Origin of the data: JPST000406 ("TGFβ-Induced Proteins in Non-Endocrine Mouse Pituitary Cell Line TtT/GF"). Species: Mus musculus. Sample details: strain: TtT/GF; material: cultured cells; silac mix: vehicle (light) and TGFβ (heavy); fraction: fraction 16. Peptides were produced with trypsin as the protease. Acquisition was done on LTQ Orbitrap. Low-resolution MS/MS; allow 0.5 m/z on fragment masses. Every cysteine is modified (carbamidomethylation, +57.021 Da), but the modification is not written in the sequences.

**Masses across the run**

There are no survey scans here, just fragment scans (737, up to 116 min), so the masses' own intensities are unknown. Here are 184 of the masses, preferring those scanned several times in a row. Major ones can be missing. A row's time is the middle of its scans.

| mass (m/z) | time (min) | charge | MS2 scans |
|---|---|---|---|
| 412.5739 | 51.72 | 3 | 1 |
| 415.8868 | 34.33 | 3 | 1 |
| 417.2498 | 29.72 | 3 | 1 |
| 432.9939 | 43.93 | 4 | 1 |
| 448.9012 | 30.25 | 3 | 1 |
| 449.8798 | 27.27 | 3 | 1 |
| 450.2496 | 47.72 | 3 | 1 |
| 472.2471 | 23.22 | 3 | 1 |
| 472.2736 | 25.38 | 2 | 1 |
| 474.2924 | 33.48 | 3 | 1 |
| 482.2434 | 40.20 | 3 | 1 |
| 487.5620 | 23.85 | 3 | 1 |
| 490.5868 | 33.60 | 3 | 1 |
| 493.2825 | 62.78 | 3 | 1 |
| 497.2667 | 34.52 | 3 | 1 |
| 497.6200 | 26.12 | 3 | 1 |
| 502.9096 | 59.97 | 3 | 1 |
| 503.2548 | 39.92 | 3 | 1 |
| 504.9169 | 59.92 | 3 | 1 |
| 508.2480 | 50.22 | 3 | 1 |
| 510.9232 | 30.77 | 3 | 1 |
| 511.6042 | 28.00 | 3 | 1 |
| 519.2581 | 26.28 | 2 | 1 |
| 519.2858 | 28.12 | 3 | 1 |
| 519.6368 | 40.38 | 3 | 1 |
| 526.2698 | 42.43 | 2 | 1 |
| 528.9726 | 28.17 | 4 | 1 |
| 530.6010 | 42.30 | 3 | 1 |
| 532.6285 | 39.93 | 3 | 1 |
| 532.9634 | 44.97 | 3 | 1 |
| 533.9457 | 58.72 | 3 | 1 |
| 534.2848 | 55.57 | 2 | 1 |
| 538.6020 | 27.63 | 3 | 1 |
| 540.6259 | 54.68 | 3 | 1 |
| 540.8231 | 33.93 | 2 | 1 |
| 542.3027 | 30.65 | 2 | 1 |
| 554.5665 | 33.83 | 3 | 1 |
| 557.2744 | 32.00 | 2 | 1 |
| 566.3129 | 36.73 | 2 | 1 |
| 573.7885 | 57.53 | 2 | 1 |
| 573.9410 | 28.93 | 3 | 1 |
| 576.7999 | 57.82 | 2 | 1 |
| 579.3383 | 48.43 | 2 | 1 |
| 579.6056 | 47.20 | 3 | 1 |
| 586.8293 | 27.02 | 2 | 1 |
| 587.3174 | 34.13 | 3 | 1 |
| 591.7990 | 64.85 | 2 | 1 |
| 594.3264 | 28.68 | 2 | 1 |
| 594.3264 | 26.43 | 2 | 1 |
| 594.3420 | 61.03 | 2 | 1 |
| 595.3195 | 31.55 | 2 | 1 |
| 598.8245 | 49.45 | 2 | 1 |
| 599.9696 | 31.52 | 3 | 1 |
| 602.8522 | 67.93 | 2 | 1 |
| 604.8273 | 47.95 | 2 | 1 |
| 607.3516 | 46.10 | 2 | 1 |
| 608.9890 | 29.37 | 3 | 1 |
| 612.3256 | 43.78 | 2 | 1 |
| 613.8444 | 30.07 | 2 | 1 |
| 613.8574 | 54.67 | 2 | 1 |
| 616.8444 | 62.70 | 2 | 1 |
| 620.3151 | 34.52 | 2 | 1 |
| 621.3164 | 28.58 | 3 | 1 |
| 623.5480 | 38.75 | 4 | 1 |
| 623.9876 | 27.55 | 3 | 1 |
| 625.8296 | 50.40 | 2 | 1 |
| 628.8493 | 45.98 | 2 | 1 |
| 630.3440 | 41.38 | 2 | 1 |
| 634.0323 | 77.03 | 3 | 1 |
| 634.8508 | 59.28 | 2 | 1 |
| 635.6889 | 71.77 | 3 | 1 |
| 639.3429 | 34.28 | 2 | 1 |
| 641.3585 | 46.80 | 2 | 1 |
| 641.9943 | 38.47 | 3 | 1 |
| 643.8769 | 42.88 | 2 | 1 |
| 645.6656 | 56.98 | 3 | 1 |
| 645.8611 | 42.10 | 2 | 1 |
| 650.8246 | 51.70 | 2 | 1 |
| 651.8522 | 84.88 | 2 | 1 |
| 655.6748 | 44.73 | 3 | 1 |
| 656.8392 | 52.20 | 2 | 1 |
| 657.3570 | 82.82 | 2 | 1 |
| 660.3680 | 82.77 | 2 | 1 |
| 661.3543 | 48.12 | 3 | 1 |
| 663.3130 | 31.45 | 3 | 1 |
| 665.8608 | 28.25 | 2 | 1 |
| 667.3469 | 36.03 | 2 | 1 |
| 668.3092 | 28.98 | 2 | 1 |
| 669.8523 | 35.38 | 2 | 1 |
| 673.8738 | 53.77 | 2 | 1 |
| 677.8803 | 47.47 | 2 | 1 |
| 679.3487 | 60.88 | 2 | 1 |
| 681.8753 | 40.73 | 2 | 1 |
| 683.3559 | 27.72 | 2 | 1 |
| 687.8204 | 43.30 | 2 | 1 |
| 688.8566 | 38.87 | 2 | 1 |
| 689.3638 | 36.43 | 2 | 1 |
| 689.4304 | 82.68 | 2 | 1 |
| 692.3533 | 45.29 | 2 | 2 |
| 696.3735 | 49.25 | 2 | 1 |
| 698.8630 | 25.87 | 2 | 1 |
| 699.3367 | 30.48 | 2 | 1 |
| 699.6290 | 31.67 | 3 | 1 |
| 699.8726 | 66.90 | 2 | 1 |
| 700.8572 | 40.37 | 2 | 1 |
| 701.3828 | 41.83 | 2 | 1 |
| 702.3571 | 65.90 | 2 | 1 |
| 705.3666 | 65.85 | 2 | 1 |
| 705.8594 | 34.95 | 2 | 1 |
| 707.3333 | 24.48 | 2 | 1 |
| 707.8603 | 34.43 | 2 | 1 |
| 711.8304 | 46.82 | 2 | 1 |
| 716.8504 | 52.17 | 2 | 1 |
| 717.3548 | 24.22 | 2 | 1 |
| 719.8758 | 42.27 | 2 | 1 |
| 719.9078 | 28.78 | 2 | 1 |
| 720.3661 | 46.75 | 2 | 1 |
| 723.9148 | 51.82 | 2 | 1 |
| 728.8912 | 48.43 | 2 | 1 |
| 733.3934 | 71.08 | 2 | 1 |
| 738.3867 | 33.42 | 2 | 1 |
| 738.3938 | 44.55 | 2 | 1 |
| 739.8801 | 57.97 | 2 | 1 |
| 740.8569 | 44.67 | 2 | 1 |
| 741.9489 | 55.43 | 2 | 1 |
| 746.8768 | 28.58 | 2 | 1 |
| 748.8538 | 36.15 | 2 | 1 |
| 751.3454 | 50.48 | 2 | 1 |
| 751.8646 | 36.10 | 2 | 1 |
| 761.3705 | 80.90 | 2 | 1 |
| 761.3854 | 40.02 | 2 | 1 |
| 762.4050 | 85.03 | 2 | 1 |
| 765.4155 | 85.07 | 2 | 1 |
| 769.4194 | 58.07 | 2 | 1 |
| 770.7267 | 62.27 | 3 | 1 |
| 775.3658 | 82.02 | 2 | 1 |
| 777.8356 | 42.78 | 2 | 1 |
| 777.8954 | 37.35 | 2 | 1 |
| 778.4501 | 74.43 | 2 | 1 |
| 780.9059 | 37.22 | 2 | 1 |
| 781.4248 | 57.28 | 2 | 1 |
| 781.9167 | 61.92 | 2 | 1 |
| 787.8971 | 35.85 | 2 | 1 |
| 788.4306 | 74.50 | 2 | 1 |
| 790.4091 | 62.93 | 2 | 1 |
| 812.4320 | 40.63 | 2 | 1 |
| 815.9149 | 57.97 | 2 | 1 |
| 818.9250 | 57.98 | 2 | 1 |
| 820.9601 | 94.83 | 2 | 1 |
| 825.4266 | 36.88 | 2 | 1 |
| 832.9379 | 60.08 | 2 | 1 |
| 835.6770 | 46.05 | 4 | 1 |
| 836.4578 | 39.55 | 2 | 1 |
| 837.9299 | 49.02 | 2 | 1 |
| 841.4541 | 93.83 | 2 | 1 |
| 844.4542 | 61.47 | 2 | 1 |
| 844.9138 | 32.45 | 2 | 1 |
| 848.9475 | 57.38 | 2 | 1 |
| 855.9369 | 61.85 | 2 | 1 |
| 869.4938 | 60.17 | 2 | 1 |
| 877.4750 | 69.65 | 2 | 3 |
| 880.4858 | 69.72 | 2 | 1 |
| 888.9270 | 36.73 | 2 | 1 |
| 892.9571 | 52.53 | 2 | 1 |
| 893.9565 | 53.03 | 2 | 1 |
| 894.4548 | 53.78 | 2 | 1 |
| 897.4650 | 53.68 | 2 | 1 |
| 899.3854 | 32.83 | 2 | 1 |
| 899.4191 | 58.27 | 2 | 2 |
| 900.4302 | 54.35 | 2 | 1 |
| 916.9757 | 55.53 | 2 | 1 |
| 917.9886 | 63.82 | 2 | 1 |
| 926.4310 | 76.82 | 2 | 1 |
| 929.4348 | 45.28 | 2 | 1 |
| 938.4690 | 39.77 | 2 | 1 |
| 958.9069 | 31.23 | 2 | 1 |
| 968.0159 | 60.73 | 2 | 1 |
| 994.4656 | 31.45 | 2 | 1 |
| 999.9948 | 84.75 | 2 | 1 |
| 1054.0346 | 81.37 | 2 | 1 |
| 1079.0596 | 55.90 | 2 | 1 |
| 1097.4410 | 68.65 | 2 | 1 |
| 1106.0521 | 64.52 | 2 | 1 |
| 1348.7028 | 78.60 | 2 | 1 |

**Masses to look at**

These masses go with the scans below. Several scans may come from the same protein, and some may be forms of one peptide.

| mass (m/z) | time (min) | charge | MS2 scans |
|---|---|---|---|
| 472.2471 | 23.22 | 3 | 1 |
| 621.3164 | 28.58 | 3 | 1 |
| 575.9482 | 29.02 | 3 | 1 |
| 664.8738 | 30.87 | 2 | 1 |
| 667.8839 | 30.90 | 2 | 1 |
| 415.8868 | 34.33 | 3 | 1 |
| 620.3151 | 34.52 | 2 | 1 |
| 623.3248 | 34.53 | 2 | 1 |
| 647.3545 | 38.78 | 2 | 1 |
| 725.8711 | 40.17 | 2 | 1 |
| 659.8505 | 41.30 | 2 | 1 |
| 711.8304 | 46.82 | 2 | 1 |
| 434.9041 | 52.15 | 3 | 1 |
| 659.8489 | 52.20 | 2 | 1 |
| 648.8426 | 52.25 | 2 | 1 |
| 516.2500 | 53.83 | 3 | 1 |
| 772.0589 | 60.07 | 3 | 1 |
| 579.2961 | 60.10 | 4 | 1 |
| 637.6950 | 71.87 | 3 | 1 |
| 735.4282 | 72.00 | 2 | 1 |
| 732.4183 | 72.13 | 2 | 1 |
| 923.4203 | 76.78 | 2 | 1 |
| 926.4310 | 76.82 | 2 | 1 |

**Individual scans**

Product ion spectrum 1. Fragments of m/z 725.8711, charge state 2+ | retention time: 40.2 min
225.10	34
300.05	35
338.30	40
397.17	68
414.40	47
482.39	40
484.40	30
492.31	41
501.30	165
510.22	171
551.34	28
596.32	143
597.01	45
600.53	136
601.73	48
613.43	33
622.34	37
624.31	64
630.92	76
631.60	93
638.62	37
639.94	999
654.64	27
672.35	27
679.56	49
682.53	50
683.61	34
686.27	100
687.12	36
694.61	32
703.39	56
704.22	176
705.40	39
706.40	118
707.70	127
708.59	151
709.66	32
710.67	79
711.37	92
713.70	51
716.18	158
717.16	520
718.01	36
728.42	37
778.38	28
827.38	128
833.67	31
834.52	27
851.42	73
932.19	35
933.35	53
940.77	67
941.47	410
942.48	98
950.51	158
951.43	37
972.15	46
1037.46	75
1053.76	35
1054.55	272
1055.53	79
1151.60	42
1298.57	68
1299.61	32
Sequences that fit:
* GDSHLNVQVSNFK(+6) (99%)
From: Protein LYRIC (Mtdh, Q80WJ7)
Marked peaks: 501.30 is y4 | 600.53 is y5 | 728.42 is y6 | 827.38 is y7 | 941.47 is y8 | 1054.55 is y9 | 639.94 is y11++ | 510.22 is b5 | 624.31 is b6 | 851.42 is b8 | 950.51 is b9 | 1037.46 is b10 | 1151.60 is b11 | 1298.57 is b12 | 711.37 is y6-NH3 | 492.31 is b5-H2O | 706.40 is b7-NH3 | 933.35 is b9-NH3 | 596.32 is y10++ or a6 | 717.16 is p-H2O++ | 942.48 is y8 iso1 | 951.43 is b9 iso1 | 1055.53 is y9 iso1 | 1299.61 is b12 iso1

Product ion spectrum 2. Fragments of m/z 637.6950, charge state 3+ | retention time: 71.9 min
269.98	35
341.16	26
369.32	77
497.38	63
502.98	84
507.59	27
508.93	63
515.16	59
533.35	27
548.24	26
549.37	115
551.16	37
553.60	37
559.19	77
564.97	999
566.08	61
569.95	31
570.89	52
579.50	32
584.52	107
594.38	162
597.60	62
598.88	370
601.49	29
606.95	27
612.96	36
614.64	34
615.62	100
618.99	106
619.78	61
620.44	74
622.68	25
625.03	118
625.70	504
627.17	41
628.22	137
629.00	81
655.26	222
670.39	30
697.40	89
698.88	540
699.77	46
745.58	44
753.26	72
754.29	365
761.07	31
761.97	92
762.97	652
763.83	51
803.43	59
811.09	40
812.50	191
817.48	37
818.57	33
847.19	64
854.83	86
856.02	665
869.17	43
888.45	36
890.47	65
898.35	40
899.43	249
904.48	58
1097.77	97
Sequences that fit:
* ISSVQSIVPALEIANAHR(+6) (99%)
From: 60 kDa heat shock protein, mitochondrial (Hspd1, P63038)
Marked peaks: 1097.77 is y10 | 549.37 is y10++ | 598.88 is y11++ | 655.26 is y12++ | 698.88 is y13++ | 762.97 is y14++ | 812.50 is y15++ | 856.02 is y16++ | 899.43 is y17++ | 515.16 is b5 | 612.96 is b12++ | 761.97 is b15++ | 670.39 is y6-NH3 | 697.40 is b7-H2O

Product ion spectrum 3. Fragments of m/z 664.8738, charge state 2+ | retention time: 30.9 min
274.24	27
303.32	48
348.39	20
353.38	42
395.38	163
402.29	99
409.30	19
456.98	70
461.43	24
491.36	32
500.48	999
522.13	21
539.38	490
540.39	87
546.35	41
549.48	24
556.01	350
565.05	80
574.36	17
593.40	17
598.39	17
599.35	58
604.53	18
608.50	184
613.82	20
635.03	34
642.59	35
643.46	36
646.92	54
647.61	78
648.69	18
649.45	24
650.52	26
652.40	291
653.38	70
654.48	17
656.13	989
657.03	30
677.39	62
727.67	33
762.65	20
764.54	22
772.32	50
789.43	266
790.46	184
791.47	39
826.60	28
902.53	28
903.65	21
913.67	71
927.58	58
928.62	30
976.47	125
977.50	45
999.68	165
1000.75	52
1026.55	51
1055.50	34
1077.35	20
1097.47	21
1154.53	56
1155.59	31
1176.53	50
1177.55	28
Sequences that fit:
* ISEPLHIHQVR (99%)
From: Acyl-coenzyme A thioesterase 9, mitochondrial (Acot9, Q9R0X4)
Marked peaks: 274.24 is y2 | 402.29 is y3 | 539.38 is y4 | 652.40 is y5 | 789.43 is y6 | 395.38 is y6++ | 902.53 is y7 | 999.68 is y8 | 500.48 is y8++ | 565.05 is y9++ | 608.50 is y10++ | 540.39 is b5 | 677.39 is b6 | 927.58 is b8 | 1055.50 is b9 | 1154.53 is b10 | 556.01 is y9-H2O++ | 409.30 is b4-H2O | 656.13 is p-H2O++ | 653.38 is y5 iso1 | 903.65 is y7 iso1 | 928.62 is b8 iso1 | 1000.75 is y8 iso1 | 1155.59 is b10 iso1

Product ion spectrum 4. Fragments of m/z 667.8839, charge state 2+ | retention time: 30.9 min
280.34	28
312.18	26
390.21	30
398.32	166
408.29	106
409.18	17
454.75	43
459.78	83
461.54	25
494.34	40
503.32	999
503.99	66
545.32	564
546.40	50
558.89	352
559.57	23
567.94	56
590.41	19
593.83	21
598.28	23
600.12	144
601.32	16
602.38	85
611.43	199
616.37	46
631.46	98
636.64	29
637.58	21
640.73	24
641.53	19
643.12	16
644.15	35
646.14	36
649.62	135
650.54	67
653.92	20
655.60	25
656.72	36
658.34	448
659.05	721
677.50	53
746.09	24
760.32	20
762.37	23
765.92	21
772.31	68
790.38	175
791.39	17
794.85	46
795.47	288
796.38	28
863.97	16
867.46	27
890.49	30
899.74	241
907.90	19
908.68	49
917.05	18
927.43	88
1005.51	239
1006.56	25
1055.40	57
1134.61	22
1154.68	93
Relative to scan 3, the neutral mass is about 6.02 Da heavier. Shared peaks include scan 3's b8, b9 and b10. Shifted by that mass, divided by the ion's charge: scan 3's y3 to 408.29, y4 to 545.32, y5 to 658.34, y6 to 795.47, y6++ to 398.32.
Sequences that fit:
* ISEPLHIHQVR(+6) (99%)
From: Acyl-coenzyme A thioesterase 9, mitochondrial (Acot9, Q9R0X4)
Marked peaks: 408.29 is y3 | 545.32 is y4 | 658.34 is y5 | 795.47 is y6 | 398.32 is y6++ | 454.75 is y7++ | 1005.51 is y8 | 503.32 is y8++ | 1134.61 is y9 | 567.94 is y9++ | 611.43 is y10++ | 790.38 is b7 | 927.43 is b8 | 1055.40 is b9 | 1154.68 is b10 | 390.21 is y3-H2O | 890.49 is y7-H2O | 558.89 is y9-H2O++ | 602.38 is y10-H2O++ | 312.18 is b3-H2O | 772.31 is b7-H2O | 762.37 is a7 | 659.05 is p-H2O++ | 546.40 is y4 iso1 | 791.39 is b7 iso1 | 796.38 is y6 iso1 | 1006.56 is y8 iso1

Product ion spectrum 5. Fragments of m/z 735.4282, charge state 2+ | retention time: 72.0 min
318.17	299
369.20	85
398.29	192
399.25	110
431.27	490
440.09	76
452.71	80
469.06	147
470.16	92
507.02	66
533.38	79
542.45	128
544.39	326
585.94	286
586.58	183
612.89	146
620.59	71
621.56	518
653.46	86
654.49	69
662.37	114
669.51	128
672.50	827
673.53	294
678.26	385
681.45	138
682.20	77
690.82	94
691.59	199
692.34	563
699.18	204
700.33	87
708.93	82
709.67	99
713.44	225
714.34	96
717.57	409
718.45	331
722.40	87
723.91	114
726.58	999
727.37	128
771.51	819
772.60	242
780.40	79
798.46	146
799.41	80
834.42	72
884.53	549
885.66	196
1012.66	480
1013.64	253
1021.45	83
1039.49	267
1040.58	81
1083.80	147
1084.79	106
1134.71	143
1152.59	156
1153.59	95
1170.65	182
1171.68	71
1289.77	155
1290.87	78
Sequences that fit:
* DLASAQLVQILHR(+6) (99%)
From: Rap1 GTPase-GDP dissociation stimulator 1 (Rap1gds1, E9Q912)
Marked peaks: 318.17 is y2 | 431.27 is y3 | 544.39 is y4 | 672.50 is y5 | 771.51 is y6 | 884.53 is y7 | 1012.66 is y8 | 507.02 is y8++ | 1083.80 is y9 | 542.45 is y9++ | 1170.65 is y10 | 585.94 is y10++ | 621.56 is y11++ | 678.26 is y12++ | 798.46 is b8 | 1039.49 is b10 | 1152.59 is b11 | 1289.77 is b12 | 369.20 is b4-H2O | 440.09 is b5-H2O | 682.20 is b7-NH3 | 780.40 is b8-H2O | 1134.71 is b11-H2O | 726.58 is p-H2O++ | 673.53 is y5 iso1 | 772.60 is y6 iso1 | 799.41 is b8 iso1 | 885.66 is y7 iso1 | 1013.64 is y8 iso1 | 1040.58 is b10 iso1 | 1084.79 is y9 iso1 | 1153.59 is b11 iso1 | 1171.68 is y10 iso1 | 1290.87 is b12 iso1

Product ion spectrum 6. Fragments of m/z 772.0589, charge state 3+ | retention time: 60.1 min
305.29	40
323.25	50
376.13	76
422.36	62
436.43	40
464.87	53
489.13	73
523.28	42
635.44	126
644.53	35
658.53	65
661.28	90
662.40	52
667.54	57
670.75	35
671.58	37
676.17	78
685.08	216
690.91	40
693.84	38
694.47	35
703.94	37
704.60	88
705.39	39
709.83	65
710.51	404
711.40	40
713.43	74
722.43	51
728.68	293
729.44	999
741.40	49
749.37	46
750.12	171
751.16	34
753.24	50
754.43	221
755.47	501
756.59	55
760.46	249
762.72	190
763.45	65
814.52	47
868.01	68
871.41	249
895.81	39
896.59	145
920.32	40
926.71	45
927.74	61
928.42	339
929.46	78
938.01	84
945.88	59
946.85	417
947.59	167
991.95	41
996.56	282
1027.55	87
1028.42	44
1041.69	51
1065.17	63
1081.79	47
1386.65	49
Sequences that fit:
* GQHVTGSPFQFTVGPLGEGGAHK(+6) (99%)
From: Filamin-B (Flnb, Q80X90)
Marked peaks: 661.28 is y7 | 871.41 is y9 | 928.42 is y10 | 464.87 is y10++ | 1027.55 is y11 | 868.01 is y17++ | 896.59 is y18++ | 946.85 is y19++ | 996.56 is y20++ | 1065.17 is y21++ | 710.51 is y21+++ | 323.25 is b3 | 422.36 is b4 | 523.28 is b5 | 1386.65 is b13 | 722.43 is b14++ | 920.32 is b18++ | 938.01 is y19-H2O++ | 635.44 is b12-H2O++ | 685.08 is b13-H2O++ | 929.46 is y10 iso1 | 1028.42 is y11 iso1

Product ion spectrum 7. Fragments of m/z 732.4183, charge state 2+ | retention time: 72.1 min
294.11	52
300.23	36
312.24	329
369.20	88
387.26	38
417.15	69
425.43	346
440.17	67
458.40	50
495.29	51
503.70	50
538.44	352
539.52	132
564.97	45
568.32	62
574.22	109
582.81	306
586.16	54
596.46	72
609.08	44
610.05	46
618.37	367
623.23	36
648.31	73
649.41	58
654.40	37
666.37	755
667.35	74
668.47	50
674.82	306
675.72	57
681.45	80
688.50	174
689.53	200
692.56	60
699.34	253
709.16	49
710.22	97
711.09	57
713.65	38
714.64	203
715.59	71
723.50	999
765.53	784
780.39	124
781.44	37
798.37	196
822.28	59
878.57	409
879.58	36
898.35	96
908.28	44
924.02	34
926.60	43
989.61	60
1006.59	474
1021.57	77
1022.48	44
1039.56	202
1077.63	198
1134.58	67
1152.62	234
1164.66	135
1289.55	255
Against scan 5, this peptide measures about 6.02 Da lighter. Recurring here: that scan's b8, b10, b11 and b12. Shifted by that mass: scan 5's y2 to 312.24, y3 to 425.43, y4 to 538.44, y5 to 666.37, y6 to 765.53.
Sequences that fit:
* DLASAQLVQILHR (99%)
From: Rap1 GTPase-GDP dissociation stimulator 1 (Rap1gds1, E9Q912)
Marked peaks: 312.24 is y2 | 425.43 is y3 | 538.44 is y4 | 666.37 is y5 | 765.53 is y6 | 878.57 is y7 | 1006.59 is y8 | 1077.63 is y9 | 1164.66 is y10 | 582.81 is y10++ | 618.37 is y11++ | 674.82 is y12++ | 300.23 is b3 | 387.26 is b4 | 586.16 is b6 | 699.34 is b7 | 798.37 is b8 | 926.60 is b9 | 1039.56 is b10 | 1152.62 is b11 | 1289.55 is b12 | 294.11 is y2-H2O | 648.31 is y5-H2O | 989.61 is y8-NH3 | 369.20 is b4-H2O | 440.17 is b5-H2O | 568.32 is b6-H2O | 681.45 is b7-H2O | 780.39 is b8-H2O | 1021.57 is b10-H2O | 1134.58 is b11-H2O | 723.50 is p-H2O++ | 539.52 is y4 iso1 | 667.35 is y5 iso1 | 879.58 is y7 iso1

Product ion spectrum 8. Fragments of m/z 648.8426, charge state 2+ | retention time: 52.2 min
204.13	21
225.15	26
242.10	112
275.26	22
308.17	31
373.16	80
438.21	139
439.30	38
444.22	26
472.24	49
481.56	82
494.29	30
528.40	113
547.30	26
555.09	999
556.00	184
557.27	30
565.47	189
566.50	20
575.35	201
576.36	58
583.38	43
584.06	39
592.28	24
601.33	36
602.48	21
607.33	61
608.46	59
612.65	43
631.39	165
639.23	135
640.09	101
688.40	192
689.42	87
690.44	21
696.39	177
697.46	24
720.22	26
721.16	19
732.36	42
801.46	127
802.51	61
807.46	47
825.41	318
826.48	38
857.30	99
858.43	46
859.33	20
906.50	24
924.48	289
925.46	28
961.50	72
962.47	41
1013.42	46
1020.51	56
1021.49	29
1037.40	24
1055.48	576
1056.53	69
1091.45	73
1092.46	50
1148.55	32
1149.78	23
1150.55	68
Sequences that fit:
* LQMVEMPLAHK (99%)
From: Serpin H1 (Serpinh1, P19324)
Marked peaks: 565.47 is y5 | 696.39 is y6 | 825.41 is y7 | 924.48 is y8 | 1055.48 is y9 | 528.40 is y9++ | 592.28 is y10++ | 242.10 is b2 | 373.16 is b3 | 472.24 is b4 | 601.33 is b5 | 732.36 is b6 | 1013.42 is b9 | 1150.55 is b10 | 547.30 is y5-H2O | 807.46 is y7-H2O | 906.50 is y8-H2O | 225.15 is b2-NH3 | 444.22 is a4 | 801.46 is a7 | 566.50 is y5 iso1 | 697.46 is y6 iso1 | 826.48 is y7 iso1 | 1056.53 is y9 iso1

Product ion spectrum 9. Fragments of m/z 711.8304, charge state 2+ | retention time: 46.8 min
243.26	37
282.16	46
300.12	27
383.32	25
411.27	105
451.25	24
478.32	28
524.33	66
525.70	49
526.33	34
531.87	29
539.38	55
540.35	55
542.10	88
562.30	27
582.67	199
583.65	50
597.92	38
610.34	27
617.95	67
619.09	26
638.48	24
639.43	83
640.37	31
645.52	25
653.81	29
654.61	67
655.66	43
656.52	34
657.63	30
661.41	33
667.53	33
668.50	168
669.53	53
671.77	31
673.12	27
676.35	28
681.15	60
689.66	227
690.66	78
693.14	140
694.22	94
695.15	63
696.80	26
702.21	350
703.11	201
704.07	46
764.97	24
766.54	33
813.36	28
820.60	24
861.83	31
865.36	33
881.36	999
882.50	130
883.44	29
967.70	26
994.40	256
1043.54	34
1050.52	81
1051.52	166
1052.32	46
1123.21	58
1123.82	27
Sequences that fit:
* EGLELPEDEEEK(+6) (99%)
From: Heat shock protein HSP 90-beta (Hsp90ab1, P11499) (or a close relative)
Marked peaks: 411.27 is y3 | 881.36 is y7 | 994.40 is y8 | 300.12 is b3 | 542.10 is b5 | 639.43 is b6 | 524.33 is b5-H2O | 865.36 is b8-H2O | 640.37 is b6 iso1 | 882.50 is y7 iso1

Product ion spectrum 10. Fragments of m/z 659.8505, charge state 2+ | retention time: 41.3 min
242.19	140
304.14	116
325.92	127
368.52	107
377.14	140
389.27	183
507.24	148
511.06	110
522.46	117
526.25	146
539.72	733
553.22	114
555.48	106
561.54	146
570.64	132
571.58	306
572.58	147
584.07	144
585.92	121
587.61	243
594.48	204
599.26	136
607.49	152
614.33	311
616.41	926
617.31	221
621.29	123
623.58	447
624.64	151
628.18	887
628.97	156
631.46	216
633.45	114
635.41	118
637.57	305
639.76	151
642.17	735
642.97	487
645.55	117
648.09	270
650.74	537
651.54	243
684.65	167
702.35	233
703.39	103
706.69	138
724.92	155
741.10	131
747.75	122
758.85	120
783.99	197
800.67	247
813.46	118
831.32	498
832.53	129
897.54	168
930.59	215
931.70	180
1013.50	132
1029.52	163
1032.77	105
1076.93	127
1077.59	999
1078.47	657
Against scan 8, the neutral mass is about 22.02 Da heavier. Recurring here: that scan's b2. Moved by the same mass, divided by the ion's charge: that scan's y9 to 1077.59, y9++ to 539.72.
Sequences that fit:
* LQM(ox)VEMPLAHK(+6) (99%)
From: Serpin H1 (Serpinh1, P19324)
Marked peaks: 571.58 is y5 | 702.35 is y6 | 831.32 is y7 | 930.59 is y8 | 1077.59 is y9 | 539.72 is y9++ | 242.19 is b2 | 389.27 is b3 | 1029.52 is b9 | 813.46 is y7-H2O | 599.26 is b5-H2O | 650.74 is p-H2O++ | 572.58 is y5 iso1 | 703.39 is y6 iso1 | 1078.47 is y9 iso1

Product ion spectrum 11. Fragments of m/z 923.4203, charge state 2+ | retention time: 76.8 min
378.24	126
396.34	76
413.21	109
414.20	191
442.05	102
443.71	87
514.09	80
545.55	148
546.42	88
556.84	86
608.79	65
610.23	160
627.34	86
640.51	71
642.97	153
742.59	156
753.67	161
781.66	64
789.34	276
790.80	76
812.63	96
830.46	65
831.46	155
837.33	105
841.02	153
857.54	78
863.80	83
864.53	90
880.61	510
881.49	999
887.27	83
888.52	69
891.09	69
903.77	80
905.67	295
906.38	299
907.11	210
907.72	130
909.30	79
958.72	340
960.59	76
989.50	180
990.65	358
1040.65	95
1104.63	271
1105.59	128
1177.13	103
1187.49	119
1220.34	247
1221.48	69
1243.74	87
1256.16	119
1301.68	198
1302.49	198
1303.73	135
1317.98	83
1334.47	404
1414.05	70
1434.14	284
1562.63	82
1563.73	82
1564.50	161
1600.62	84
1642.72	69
Sequences that fit:
* WPEVDDDSIEDLGEVK (99%)
From: Density-regulated protein (Denr, Q9CQJ6)
Marked peaks: 545.55 is y5 | 789.34 is y7 | 989.50 is y9 | 1104.63 is y10 | 1334.47 is y12 | 1562.63 is y14 | 830.46 is y15++ | 413.21 is b3 | 627.34 is b5 | 742.59 is b6 | 857.54 is b7 | 1301.68 is b11 | 1600.62 is b14 | 1642.72 is y15-NH3 | 396.34 is b3-NH3 | 1105.59 is y10 iso1 | 1302.49 is b11 iso1 | 1563.73 is y14 iso1

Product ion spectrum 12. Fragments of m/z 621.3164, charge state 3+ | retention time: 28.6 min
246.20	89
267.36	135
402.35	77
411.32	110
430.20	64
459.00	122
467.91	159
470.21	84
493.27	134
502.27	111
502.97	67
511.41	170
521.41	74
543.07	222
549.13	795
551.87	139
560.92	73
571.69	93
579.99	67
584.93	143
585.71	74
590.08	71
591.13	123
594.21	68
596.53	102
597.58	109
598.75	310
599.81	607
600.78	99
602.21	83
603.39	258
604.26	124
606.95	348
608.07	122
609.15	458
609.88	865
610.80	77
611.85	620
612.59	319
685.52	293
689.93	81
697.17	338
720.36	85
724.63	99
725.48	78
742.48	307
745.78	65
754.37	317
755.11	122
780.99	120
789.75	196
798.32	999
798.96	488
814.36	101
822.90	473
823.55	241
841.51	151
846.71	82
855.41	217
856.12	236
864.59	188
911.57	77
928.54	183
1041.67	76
Sequences that fit:
* GCHDHLTLSVSR(+6)PENK(+6) (99%)
From: PDZ and LIM domain protein 4 (Pdlim4, P70271)
Marked peaks: 267.36 is y2 | 493.27 is y4 | 742.48 is y6 | 841.51 is y7 | 928.54 is y8 | 1041.67 is y9 | 521.41 is y9++ | 571.69 is y10++ | 697.17 is y12++ | 754.37 is y13++ | 822.90 is y14++ | 549.13 is y14+++ | 470.21 is b4 | 720.36 is b6 | 411.32 is b7++ | 467.91 is b8++ | 511.41 is b9++ | 560.92 is b10++ | 685.52 is b12++ | 798.32 is b14++ | 855.41 is b15++ | 911.57 is y8-NH3 | 502.27 is b9-H2O++ | 551.87 is b10-H2O++

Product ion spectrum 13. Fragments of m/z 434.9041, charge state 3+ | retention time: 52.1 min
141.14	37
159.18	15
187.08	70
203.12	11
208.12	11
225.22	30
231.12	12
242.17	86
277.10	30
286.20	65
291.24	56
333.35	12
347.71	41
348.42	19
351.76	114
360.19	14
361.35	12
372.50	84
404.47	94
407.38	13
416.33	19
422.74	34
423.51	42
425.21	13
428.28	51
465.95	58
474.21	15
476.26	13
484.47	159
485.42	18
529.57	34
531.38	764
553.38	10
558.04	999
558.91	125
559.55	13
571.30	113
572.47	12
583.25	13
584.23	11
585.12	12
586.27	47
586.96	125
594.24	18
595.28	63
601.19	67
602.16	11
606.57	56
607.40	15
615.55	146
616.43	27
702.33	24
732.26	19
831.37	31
Compared with scan 8, the neutral mass is about 6.02 Da heavier. Shared peaks include that scan's b2 and b5. Shifted by that mass, divided by the ion's charge: that scan's y5 to 571.30, y6 to 702.33, y7 to 831.37, y9++ to 531.38, y10++ to 595.28.
Sequences that fit:
* LQMVEMPLAHK(+6) (99%)
From: Serpin H1 (Serpinh1, P19324)
Marked peaks: 571.30 is y5 | 286.20 is y5++ | 702.33 is y6 | 351.76 is y6++ | 831.37 is y7 | 465.95 is y8++ | 531.38 is y9++ | 595.28 is y10++ | 242.17 is b2 | 601.19 is b5 | 586.27 is y10-H2O++ | 225.22 is b2-NH3 | 572.47 is y5 iso1 | 602.16 is b5 iso1

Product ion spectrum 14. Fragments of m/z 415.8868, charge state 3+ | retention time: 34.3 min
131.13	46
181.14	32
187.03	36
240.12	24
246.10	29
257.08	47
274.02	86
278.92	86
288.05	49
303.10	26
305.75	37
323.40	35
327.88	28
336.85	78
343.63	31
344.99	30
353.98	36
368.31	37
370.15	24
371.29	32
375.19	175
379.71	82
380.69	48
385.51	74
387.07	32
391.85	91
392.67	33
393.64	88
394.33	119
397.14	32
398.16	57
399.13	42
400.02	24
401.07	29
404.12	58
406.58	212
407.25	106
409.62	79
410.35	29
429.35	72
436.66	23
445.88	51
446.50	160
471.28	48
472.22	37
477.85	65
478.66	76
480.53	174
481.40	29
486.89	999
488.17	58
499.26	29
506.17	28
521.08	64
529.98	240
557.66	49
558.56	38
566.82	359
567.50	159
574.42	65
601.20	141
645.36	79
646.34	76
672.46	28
Sequences that fit:
* LCDVLAQAGHR(+6) (99%)
From: Sulfite oxidase, mitochondrial (Suox, Q8R086)
Marked peaks: 181.14 is y1 | 375.19 is y3 | 446.50 is y4 | 574.42 is y5 | 645.36 is y6 | 379.71 is y7++ | 486.89 is y9++ | 566.82 is y10++ | 274.02 is b2 | 488.17 is b4 | 601.20 is b5 | 672.46 is b6 | 391.85 is b7-H2O++

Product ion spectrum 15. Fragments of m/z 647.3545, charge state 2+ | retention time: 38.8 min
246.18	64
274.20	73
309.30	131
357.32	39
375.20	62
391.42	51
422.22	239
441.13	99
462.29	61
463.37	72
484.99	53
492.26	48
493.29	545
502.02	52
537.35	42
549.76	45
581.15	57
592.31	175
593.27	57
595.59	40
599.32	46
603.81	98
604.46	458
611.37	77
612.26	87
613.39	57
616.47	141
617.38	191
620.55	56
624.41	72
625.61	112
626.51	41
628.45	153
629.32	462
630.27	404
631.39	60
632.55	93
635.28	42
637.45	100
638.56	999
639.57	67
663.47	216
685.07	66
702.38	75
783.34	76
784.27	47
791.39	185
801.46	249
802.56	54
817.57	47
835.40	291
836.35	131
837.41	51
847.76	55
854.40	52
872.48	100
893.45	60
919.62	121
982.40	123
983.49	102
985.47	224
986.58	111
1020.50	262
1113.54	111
Sequences that fit:
* CLTQQAVALQR(+6) (99%)
From: Clustered mitochondria protein homolog (Cluh, Q5SW19)
Marked peaks: 309.30 is y2 | 422.22 is y3 | 493.29 is y4 | 592.31 is y5 | 663.47 is y6 | 791.39 is y7 | 919.62 is y8 | 1020.50 is y9 | 274.20 is b2 | 375.20 is b3 | 702.38 is b6 | 801.46 is b7 | 872.48 is b8 | 985.47 is b9 | 1113.54 is b10 | 357.32 is b3-H2O | 783.34 is b7-H2O | 854.40 is b8-H2O | 246.18 is a2 | 638.56 is p-H2O++ | 593.27 is y5 iso1 | 802.56 is b7 iso1 | 986.58 is b9 iso1

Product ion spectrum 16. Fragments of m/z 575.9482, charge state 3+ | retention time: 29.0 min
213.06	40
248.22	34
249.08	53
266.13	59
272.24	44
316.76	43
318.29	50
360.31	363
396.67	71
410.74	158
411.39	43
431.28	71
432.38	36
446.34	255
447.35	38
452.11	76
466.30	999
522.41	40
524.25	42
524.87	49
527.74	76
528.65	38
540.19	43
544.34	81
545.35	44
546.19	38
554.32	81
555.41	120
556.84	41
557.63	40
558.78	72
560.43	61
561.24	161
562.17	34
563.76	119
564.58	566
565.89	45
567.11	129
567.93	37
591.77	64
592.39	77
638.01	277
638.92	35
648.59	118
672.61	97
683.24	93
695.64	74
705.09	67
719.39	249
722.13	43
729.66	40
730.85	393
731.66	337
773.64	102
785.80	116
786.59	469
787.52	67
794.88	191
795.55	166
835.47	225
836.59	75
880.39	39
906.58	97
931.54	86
Sequences that fit:
* LDDSQM(ox)EALQFALTK (80%)
* something unlisted (20%)
From: NFX1-type zinc finger-containing protein 1 (Znfx1, Q8R151), if the peptide is right
Marked peaks: 248.22 is y2 | 410.74 is y7++ | 446.34 is y8++ | 648.59 is y11++ | 431.28 is b4 | 835.47 is b7 | 906.58 is b8 | 561.24 is y5-H2O | 730.85 is b13-H2O++ | 562.17 is y5-H2O iso1 | 836.59 is b7 iso1

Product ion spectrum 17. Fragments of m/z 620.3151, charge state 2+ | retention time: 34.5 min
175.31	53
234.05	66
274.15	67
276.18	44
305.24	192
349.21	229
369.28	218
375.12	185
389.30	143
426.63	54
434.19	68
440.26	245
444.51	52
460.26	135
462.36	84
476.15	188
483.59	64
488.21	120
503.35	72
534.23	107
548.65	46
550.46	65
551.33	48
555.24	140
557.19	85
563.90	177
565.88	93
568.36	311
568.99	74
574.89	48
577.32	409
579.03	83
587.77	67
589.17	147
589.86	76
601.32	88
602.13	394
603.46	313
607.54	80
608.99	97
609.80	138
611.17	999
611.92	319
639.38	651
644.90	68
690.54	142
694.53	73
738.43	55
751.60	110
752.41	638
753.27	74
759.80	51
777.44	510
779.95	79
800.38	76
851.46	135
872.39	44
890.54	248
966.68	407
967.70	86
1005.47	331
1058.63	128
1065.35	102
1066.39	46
Compared with scan 14, this peptide measures about 6.02 Da lighter. Recurring here: scan 14's b2, b4 and b5. Moved by the same mass: scan 14's y1 to 175.31, y3 to 369.28, y4 to 440.26, y5 to 568.36, y6 to 639.38.
Sequences that fit:
* LCDVLAQAGHR (99%)
From: Sulfite oxidase, mitochondrial (Suox, Q8R086)
Marked peaks: 175.31 is y1 | 369.28 is y3 | 440.26 is y4 | 568.36 is y5 | 639.38 is y6 | 752.41 is y7 | 851.46 is y8 | 966.68 is y9 | 563.90 is y10++ | 274.15 is b2 | 389.30 is b3 | 488.21 is b4 | 601.32 is b5 | 800.38 is b7 | 460.26 is a4 | 611.17 is p-H2O++ | 753.27 is y7 iso1 | 967.70 is y9 iso1

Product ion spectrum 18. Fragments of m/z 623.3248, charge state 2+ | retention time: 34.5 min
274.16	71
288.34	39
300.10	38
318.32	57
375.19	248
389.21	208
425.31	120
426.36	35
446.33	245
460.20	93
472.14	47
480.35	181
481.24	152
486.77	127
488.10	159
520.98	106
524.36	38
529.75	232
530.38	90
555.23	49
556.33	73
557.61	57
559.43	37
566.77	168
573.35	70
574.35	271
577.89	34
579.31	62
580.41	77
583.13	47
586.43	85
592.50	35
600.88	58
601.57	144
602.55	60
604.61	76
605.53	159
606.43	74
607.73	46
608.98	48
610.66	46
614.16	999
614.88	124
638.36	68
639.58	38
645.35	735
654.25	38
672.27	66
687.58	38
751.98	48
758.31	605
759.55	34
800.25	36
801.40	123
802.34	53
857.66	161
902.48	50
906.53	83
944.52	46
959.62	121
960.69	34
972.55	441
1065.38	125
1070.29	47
The same neutral mass as scan 14, in a different charge state and at about the same time. Shared peaks include that scan's b5, b6, y3, y4, y5, y6, y9++ and y10++.
Sequences that fit:
* LCDVLAQAGHR(+6) (99%)
From: Sulfite oxidase, mitochondrial (Suox, Q8R086)
Marked peaks: 318.32 is y2 | 375.19 is y3 | 446.33 is y4 | 574.35 is y5 | 645.35 is y6 | 758.31 is y7 | 857.66 is y8 | 972.55 is y9 | 486.77 is y9++ | 566.77 is y10++ | 274.16 is b2 | 389.21 is b3 | 488.10 is b4 | 601.57 is b5 | 672.27 is b6 | 1065.38 is b10 | 556.33 is y5-H2O | 654.25 is b6-H2O | 460.20 is a4 | 573.35 is a5 | 614.16 is p-H2O++ | 602.55 is b5 iso1

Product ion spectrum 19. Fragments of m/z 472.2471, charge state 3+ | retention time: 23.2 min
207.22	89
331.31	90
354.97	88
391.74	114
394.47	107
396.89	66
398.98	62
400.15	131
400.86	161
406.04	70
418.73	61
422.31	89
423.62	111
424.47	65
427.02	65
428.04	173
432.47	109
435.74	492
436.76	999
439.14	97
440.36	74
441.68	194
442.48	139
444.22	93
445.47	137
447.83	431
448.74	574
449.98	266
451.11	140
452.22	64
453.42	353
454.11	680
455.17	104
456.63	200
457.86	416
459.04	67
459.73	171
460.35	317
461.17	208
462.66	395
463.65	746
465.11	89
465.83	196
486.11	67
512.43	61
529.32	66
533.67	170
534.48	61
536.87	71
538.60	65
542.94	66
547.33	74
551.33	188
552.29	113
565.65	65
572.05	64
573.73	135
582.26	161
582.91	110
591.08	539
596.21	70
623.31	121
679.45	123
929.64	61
Sequences that fit:
* AYNHHIQELQR(+6) (99%)
From: Vacuolar protein sorting-associated protein 18 homolog (Vps18, Q8R307)
Marked peaks: 422.31 is y3 | 551.33 is y4 | 679.45 is y5 | 396.89 is y6++ | 929.64 is y7 | 533.67 is y8++ | 591.08 is y9++ | 394.47 is y9+++ | 448.74 is y10+++ | 486.11 is b4 | 623.31 is b5 | 207.22 is a2

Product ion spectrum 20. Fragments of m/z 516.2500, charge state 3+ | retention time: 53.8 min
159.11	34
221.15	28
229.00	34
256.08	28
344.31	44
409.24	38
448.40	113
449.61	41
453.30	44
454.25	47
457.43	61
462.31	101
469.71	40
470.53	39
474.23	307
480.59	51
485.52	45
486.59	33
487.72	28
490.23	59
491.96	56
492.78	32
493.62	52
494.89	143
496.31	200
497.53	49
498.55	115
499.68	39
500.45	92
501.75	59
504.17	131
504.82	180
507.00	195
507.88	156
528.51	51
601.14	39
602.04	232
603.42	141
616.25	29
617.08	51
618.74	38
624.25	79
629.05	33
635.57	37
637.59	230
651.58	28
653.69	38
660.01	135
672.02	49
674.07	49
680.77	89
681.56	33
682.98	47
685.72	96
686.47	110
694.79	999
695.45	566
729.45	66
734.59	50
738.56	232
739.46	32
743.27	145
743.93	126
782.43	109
Sequences that fit:
* ASDAFHFFQSGQAK(+6) (99%)
From: Clustered mitochondria protein homolog (Cluh, Q5SW19)
Marked peaks: 409.24 is y4 | 496.31 is y5 | 624.25 is y6 | 602.04 is y10++ | 637.59 is y11++ | 694.79 is y12++ | 738.56 is y13++ | 159.11 is b2 | 462.31 is b8++ | 256.08 is b3-H2O | 474.23 is b5-H2O

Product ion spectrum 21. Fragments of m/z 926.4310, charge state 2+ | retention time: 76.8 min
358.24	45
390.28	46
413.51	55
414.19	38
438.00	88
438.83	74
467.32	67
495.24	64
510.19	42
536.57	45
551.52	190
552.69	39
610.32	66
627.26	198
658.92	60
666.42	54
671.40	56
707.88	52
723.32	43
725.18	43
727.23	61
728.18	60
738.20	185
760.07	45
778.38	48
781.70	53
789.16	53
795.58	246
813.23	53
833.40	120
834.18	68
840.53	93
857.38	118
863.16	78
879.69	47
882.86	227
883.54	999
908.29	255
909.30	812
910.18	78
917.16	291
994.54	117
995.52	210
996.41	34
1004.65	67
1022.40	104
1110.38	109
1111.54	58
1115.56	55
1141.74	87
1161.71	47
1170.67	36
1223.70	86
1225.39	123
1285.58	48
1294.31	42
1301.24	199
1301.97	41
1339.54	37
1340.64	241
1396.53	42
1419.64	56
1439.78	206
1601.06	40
Against scan 11, this peptide measures about 6.02 Da heavier. The peaks in common include scan 11's b5 and b7. Shifted by that mass: scan 11's y5 to 551.52, y7 to 795.58, y9 to 995.52, y10 to 1110.38, y12 to 1340.64.
Sequences that fit:
* WPEVDDDSIEDLGEVK(+6) (99%)
From: Density-regulated protein (Denr, Q9CQJ6)
Marked peaks: 438.00 is y4 | 551.52 is y5 | 666.42 is y6 | 795.58 is y7 | 908.29 is y8 | 995.52 is y9 | 1110.38 is y10 | 1225.39 is y11 | 1340.64 is y12 | 1439.78 is y13 | 833.40 is y15++ | 627.26 is b5 | 857.38 is b7 | 778.38 is y7-NH3 | 1396.53 is b12-H2O | 552.69 is y5 iso1 | 996.41 is y9 iso1 | 1111.54 is y10 iso1

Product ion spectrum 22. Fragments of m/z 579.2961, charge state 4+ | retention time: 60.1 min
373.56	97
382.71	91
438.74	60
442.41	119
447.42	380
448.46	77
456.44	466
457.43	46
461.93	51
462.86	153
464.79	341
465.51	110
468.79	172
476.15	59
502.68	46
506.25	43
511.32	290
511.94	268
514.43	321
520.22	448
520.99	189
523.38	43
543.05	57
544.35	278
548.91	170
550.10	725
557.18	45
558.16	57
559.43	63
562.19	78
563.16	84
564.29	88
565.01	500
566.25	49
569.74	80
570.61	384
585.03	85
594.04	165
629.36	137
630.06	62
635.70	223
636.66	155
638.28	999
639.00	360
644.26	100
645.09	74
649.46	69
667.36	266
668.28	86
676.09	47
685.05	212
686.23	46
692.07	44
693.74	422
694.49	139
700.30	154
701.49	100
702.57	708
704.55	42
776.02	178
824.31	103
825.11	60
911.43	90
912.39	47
Sequences that fit:
* GQHVTGSPFQFTVGPLGEGGAHK(+6) (90%)
From: Filamin-B (Flnb, Q80X90)
Marked peaks: 464.79 is y10++ | 514.43 is y11++ | 565.01 is y12++ | 638.28 is y13++ | 702.57 is y14++ | 468.79 is y14+++ | 776.02 is y15++ | 824.31 is y16++ | 550.10 is y16+++ | 523.38 is b5 | 667.36 is b7 | 382.71 is b8++ | 456.44 is b9++ | 520.22 is b10++ | 594.04 is b11++ | 693.74 is b13++ | 506.25 is b5-NH3 | 562.19 is b6-H2O | 563.16 is b6-NH3 | 685.05 is b13-H2O++ | 644.26 is b12++ or y7-NH3 | 668.28 is b7 iso1

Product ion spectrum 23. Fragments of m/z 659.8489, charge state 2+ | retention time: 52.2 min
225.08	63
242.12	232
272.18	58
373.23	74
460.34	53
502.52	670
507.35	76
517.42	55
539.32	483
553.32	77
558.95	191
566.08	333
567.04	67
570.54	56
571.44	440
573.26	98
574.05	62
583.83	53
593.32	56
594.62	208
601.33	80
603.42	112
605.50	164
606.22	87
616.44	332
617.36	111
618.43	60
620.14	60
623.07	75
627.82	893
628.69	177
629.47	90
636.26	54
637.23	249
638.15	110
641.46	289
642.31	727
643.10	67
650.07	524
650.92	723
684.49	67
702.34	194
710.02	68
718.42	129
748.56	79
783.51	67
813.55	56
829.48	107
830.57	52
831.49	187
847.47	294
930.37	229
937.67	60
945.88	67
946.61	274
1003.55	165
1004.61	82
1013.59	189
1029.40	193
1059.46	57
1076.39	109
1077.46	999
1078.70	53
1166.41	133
Same precursor as scan 10, but 11 min later. A modification may sit on another residue here, which would move the fragments between the two sites. The peaks in common include that scan's b2, b9, y5, y9 and y9++.
Sequences that fit:
* LQMVEM(ox)PLAHK(+6) (95%)
* LQM(ox)VEMPLAHK(+6) (5%)
From: Serpin H1 (Serpinh1, P19324)
Marked peaks (first sequence): 571.44 is y5 | 718.42 is y6 | 847.47 is y7 | 946.61 is y8 | 1077.46 is y9 | 539.32 is y9++ | 603.42 is y10++ | 242.12 is b2 | 373.23 is b3 | 601.33 is b5 | 748.56 is b6 | 1029.40 is b9 | 1166.41 is b10 | 272.18 is y2-H2O | 553.32 is y5-H2O | 829.48 is y7-H2O | 1059.46 is y9-H2O | 225.08 is b2-NH3 | 650.92 is p-H2O++ | 830.57 is y7-H2O iso1

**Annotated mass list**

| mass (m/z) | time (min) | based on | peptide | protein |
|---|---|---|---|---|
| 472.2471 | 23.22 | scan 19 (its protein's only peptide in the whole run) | AYNHHIQELQR(+6) | Vps18 (rests on one peptide) |
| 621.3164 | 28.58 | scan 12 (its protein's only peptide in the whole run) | GCHDHLTLSVSR(+6)PENK(+6) | Pdlim4 (rests on one peptide) |
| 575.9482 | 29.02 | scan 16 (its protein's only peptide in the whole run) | LDDSQM(ox)EALQFALTK (uncertain) | Znfx1, if the peptide is right (rests on one peptide) |
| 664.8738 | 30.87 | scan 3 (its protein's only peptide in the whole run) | ISEPLHIHQVR | Acot9 (rests on one peptide) |
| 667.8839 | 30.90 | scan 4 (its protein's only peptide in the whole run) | ISEPLHIHQVR(+6) | Acot9 (rests on one peptide) |
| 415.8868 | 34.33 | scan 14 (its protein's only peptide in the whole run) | LCDVLAQAGHR(+6) | Suox (rests on one peptide) |
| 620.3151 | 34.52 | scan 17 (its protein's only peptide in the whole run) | LCDVLAQAGHR | Suox (rests on one peptide) |
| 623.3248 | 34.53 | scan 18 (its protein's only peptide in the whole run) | LCDVLAQAGHR(+6) | Suox (rests on one peptide) |
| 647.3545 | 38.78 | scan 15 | CLTQQAVALQR(+6) | Cluh |
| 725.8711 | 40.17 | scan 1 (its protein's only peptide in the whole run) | GDSHLNVQVSNFK(+6) | Mtdh (rests on one peptide) |
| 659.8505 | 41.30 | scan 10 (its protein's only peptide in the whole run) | LQM(ox)VEMPLAHK(+6) | Serpinh1 (rests on one peptide) |
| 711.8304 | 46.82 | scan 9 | EGLELPEDEEEK(+6) | Hsp90ab1 (or a close relative) |
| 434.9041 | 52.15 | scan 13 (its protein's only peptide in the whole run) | LQMVEMPLAHK(+6) | Serpinh1 (rests on one peptide) |
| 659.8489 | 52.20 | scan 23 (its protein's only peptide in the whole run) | LQMVEM(ox)PLAHK(+6) (site uncertain) | Serpinh1 (rests on one peptide) |
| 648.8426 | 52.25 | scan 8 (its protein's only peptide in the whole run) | LQMVEMPLAHK | Serpinh1 (rests on one peptide) |
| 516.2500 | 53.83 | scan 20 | ASDAFHFFQSGQAK(+6) | Cluh |
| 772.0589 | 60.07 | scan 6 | GQHVTGSPFQFTVGPLGEGGAHK(+6) | Flnb |
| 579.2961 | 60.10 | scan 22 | GQHVTGSPFQFTVGPLGEGGAHK(+6) | Flnb |
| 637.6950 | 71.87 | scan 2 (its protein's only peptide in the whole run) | ISSVQSIVPALEIANAHR(+6) | Hspd1 (rests on one peptide) |
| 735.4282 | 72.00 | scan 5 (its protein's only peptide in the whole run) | DLASAQLVQILHR(+6) | Rap1gds1 (rests on one peptide) |
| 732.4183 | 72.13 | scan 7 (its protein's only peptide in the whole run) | DLASAQLVQILHR | Rap1gds1 (rests on one peptide) |
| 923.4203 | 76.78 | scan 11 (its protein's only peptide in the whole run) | WPEVDDDSIEDLGEVK | Denr (rests on one peptide) |
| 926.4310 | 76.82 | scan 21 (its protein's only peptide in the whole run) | WPEVDDDSIEDLGEVK(+6) | Denr (rests on one peptide) |

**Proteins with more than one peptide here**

- Scans 15 and 20: 2 peptides of Clustered mitochondria protein homolog (Cluh, Q5SW19). These scans cover residues 977-990 and 1198-1208 of its 1315 residues.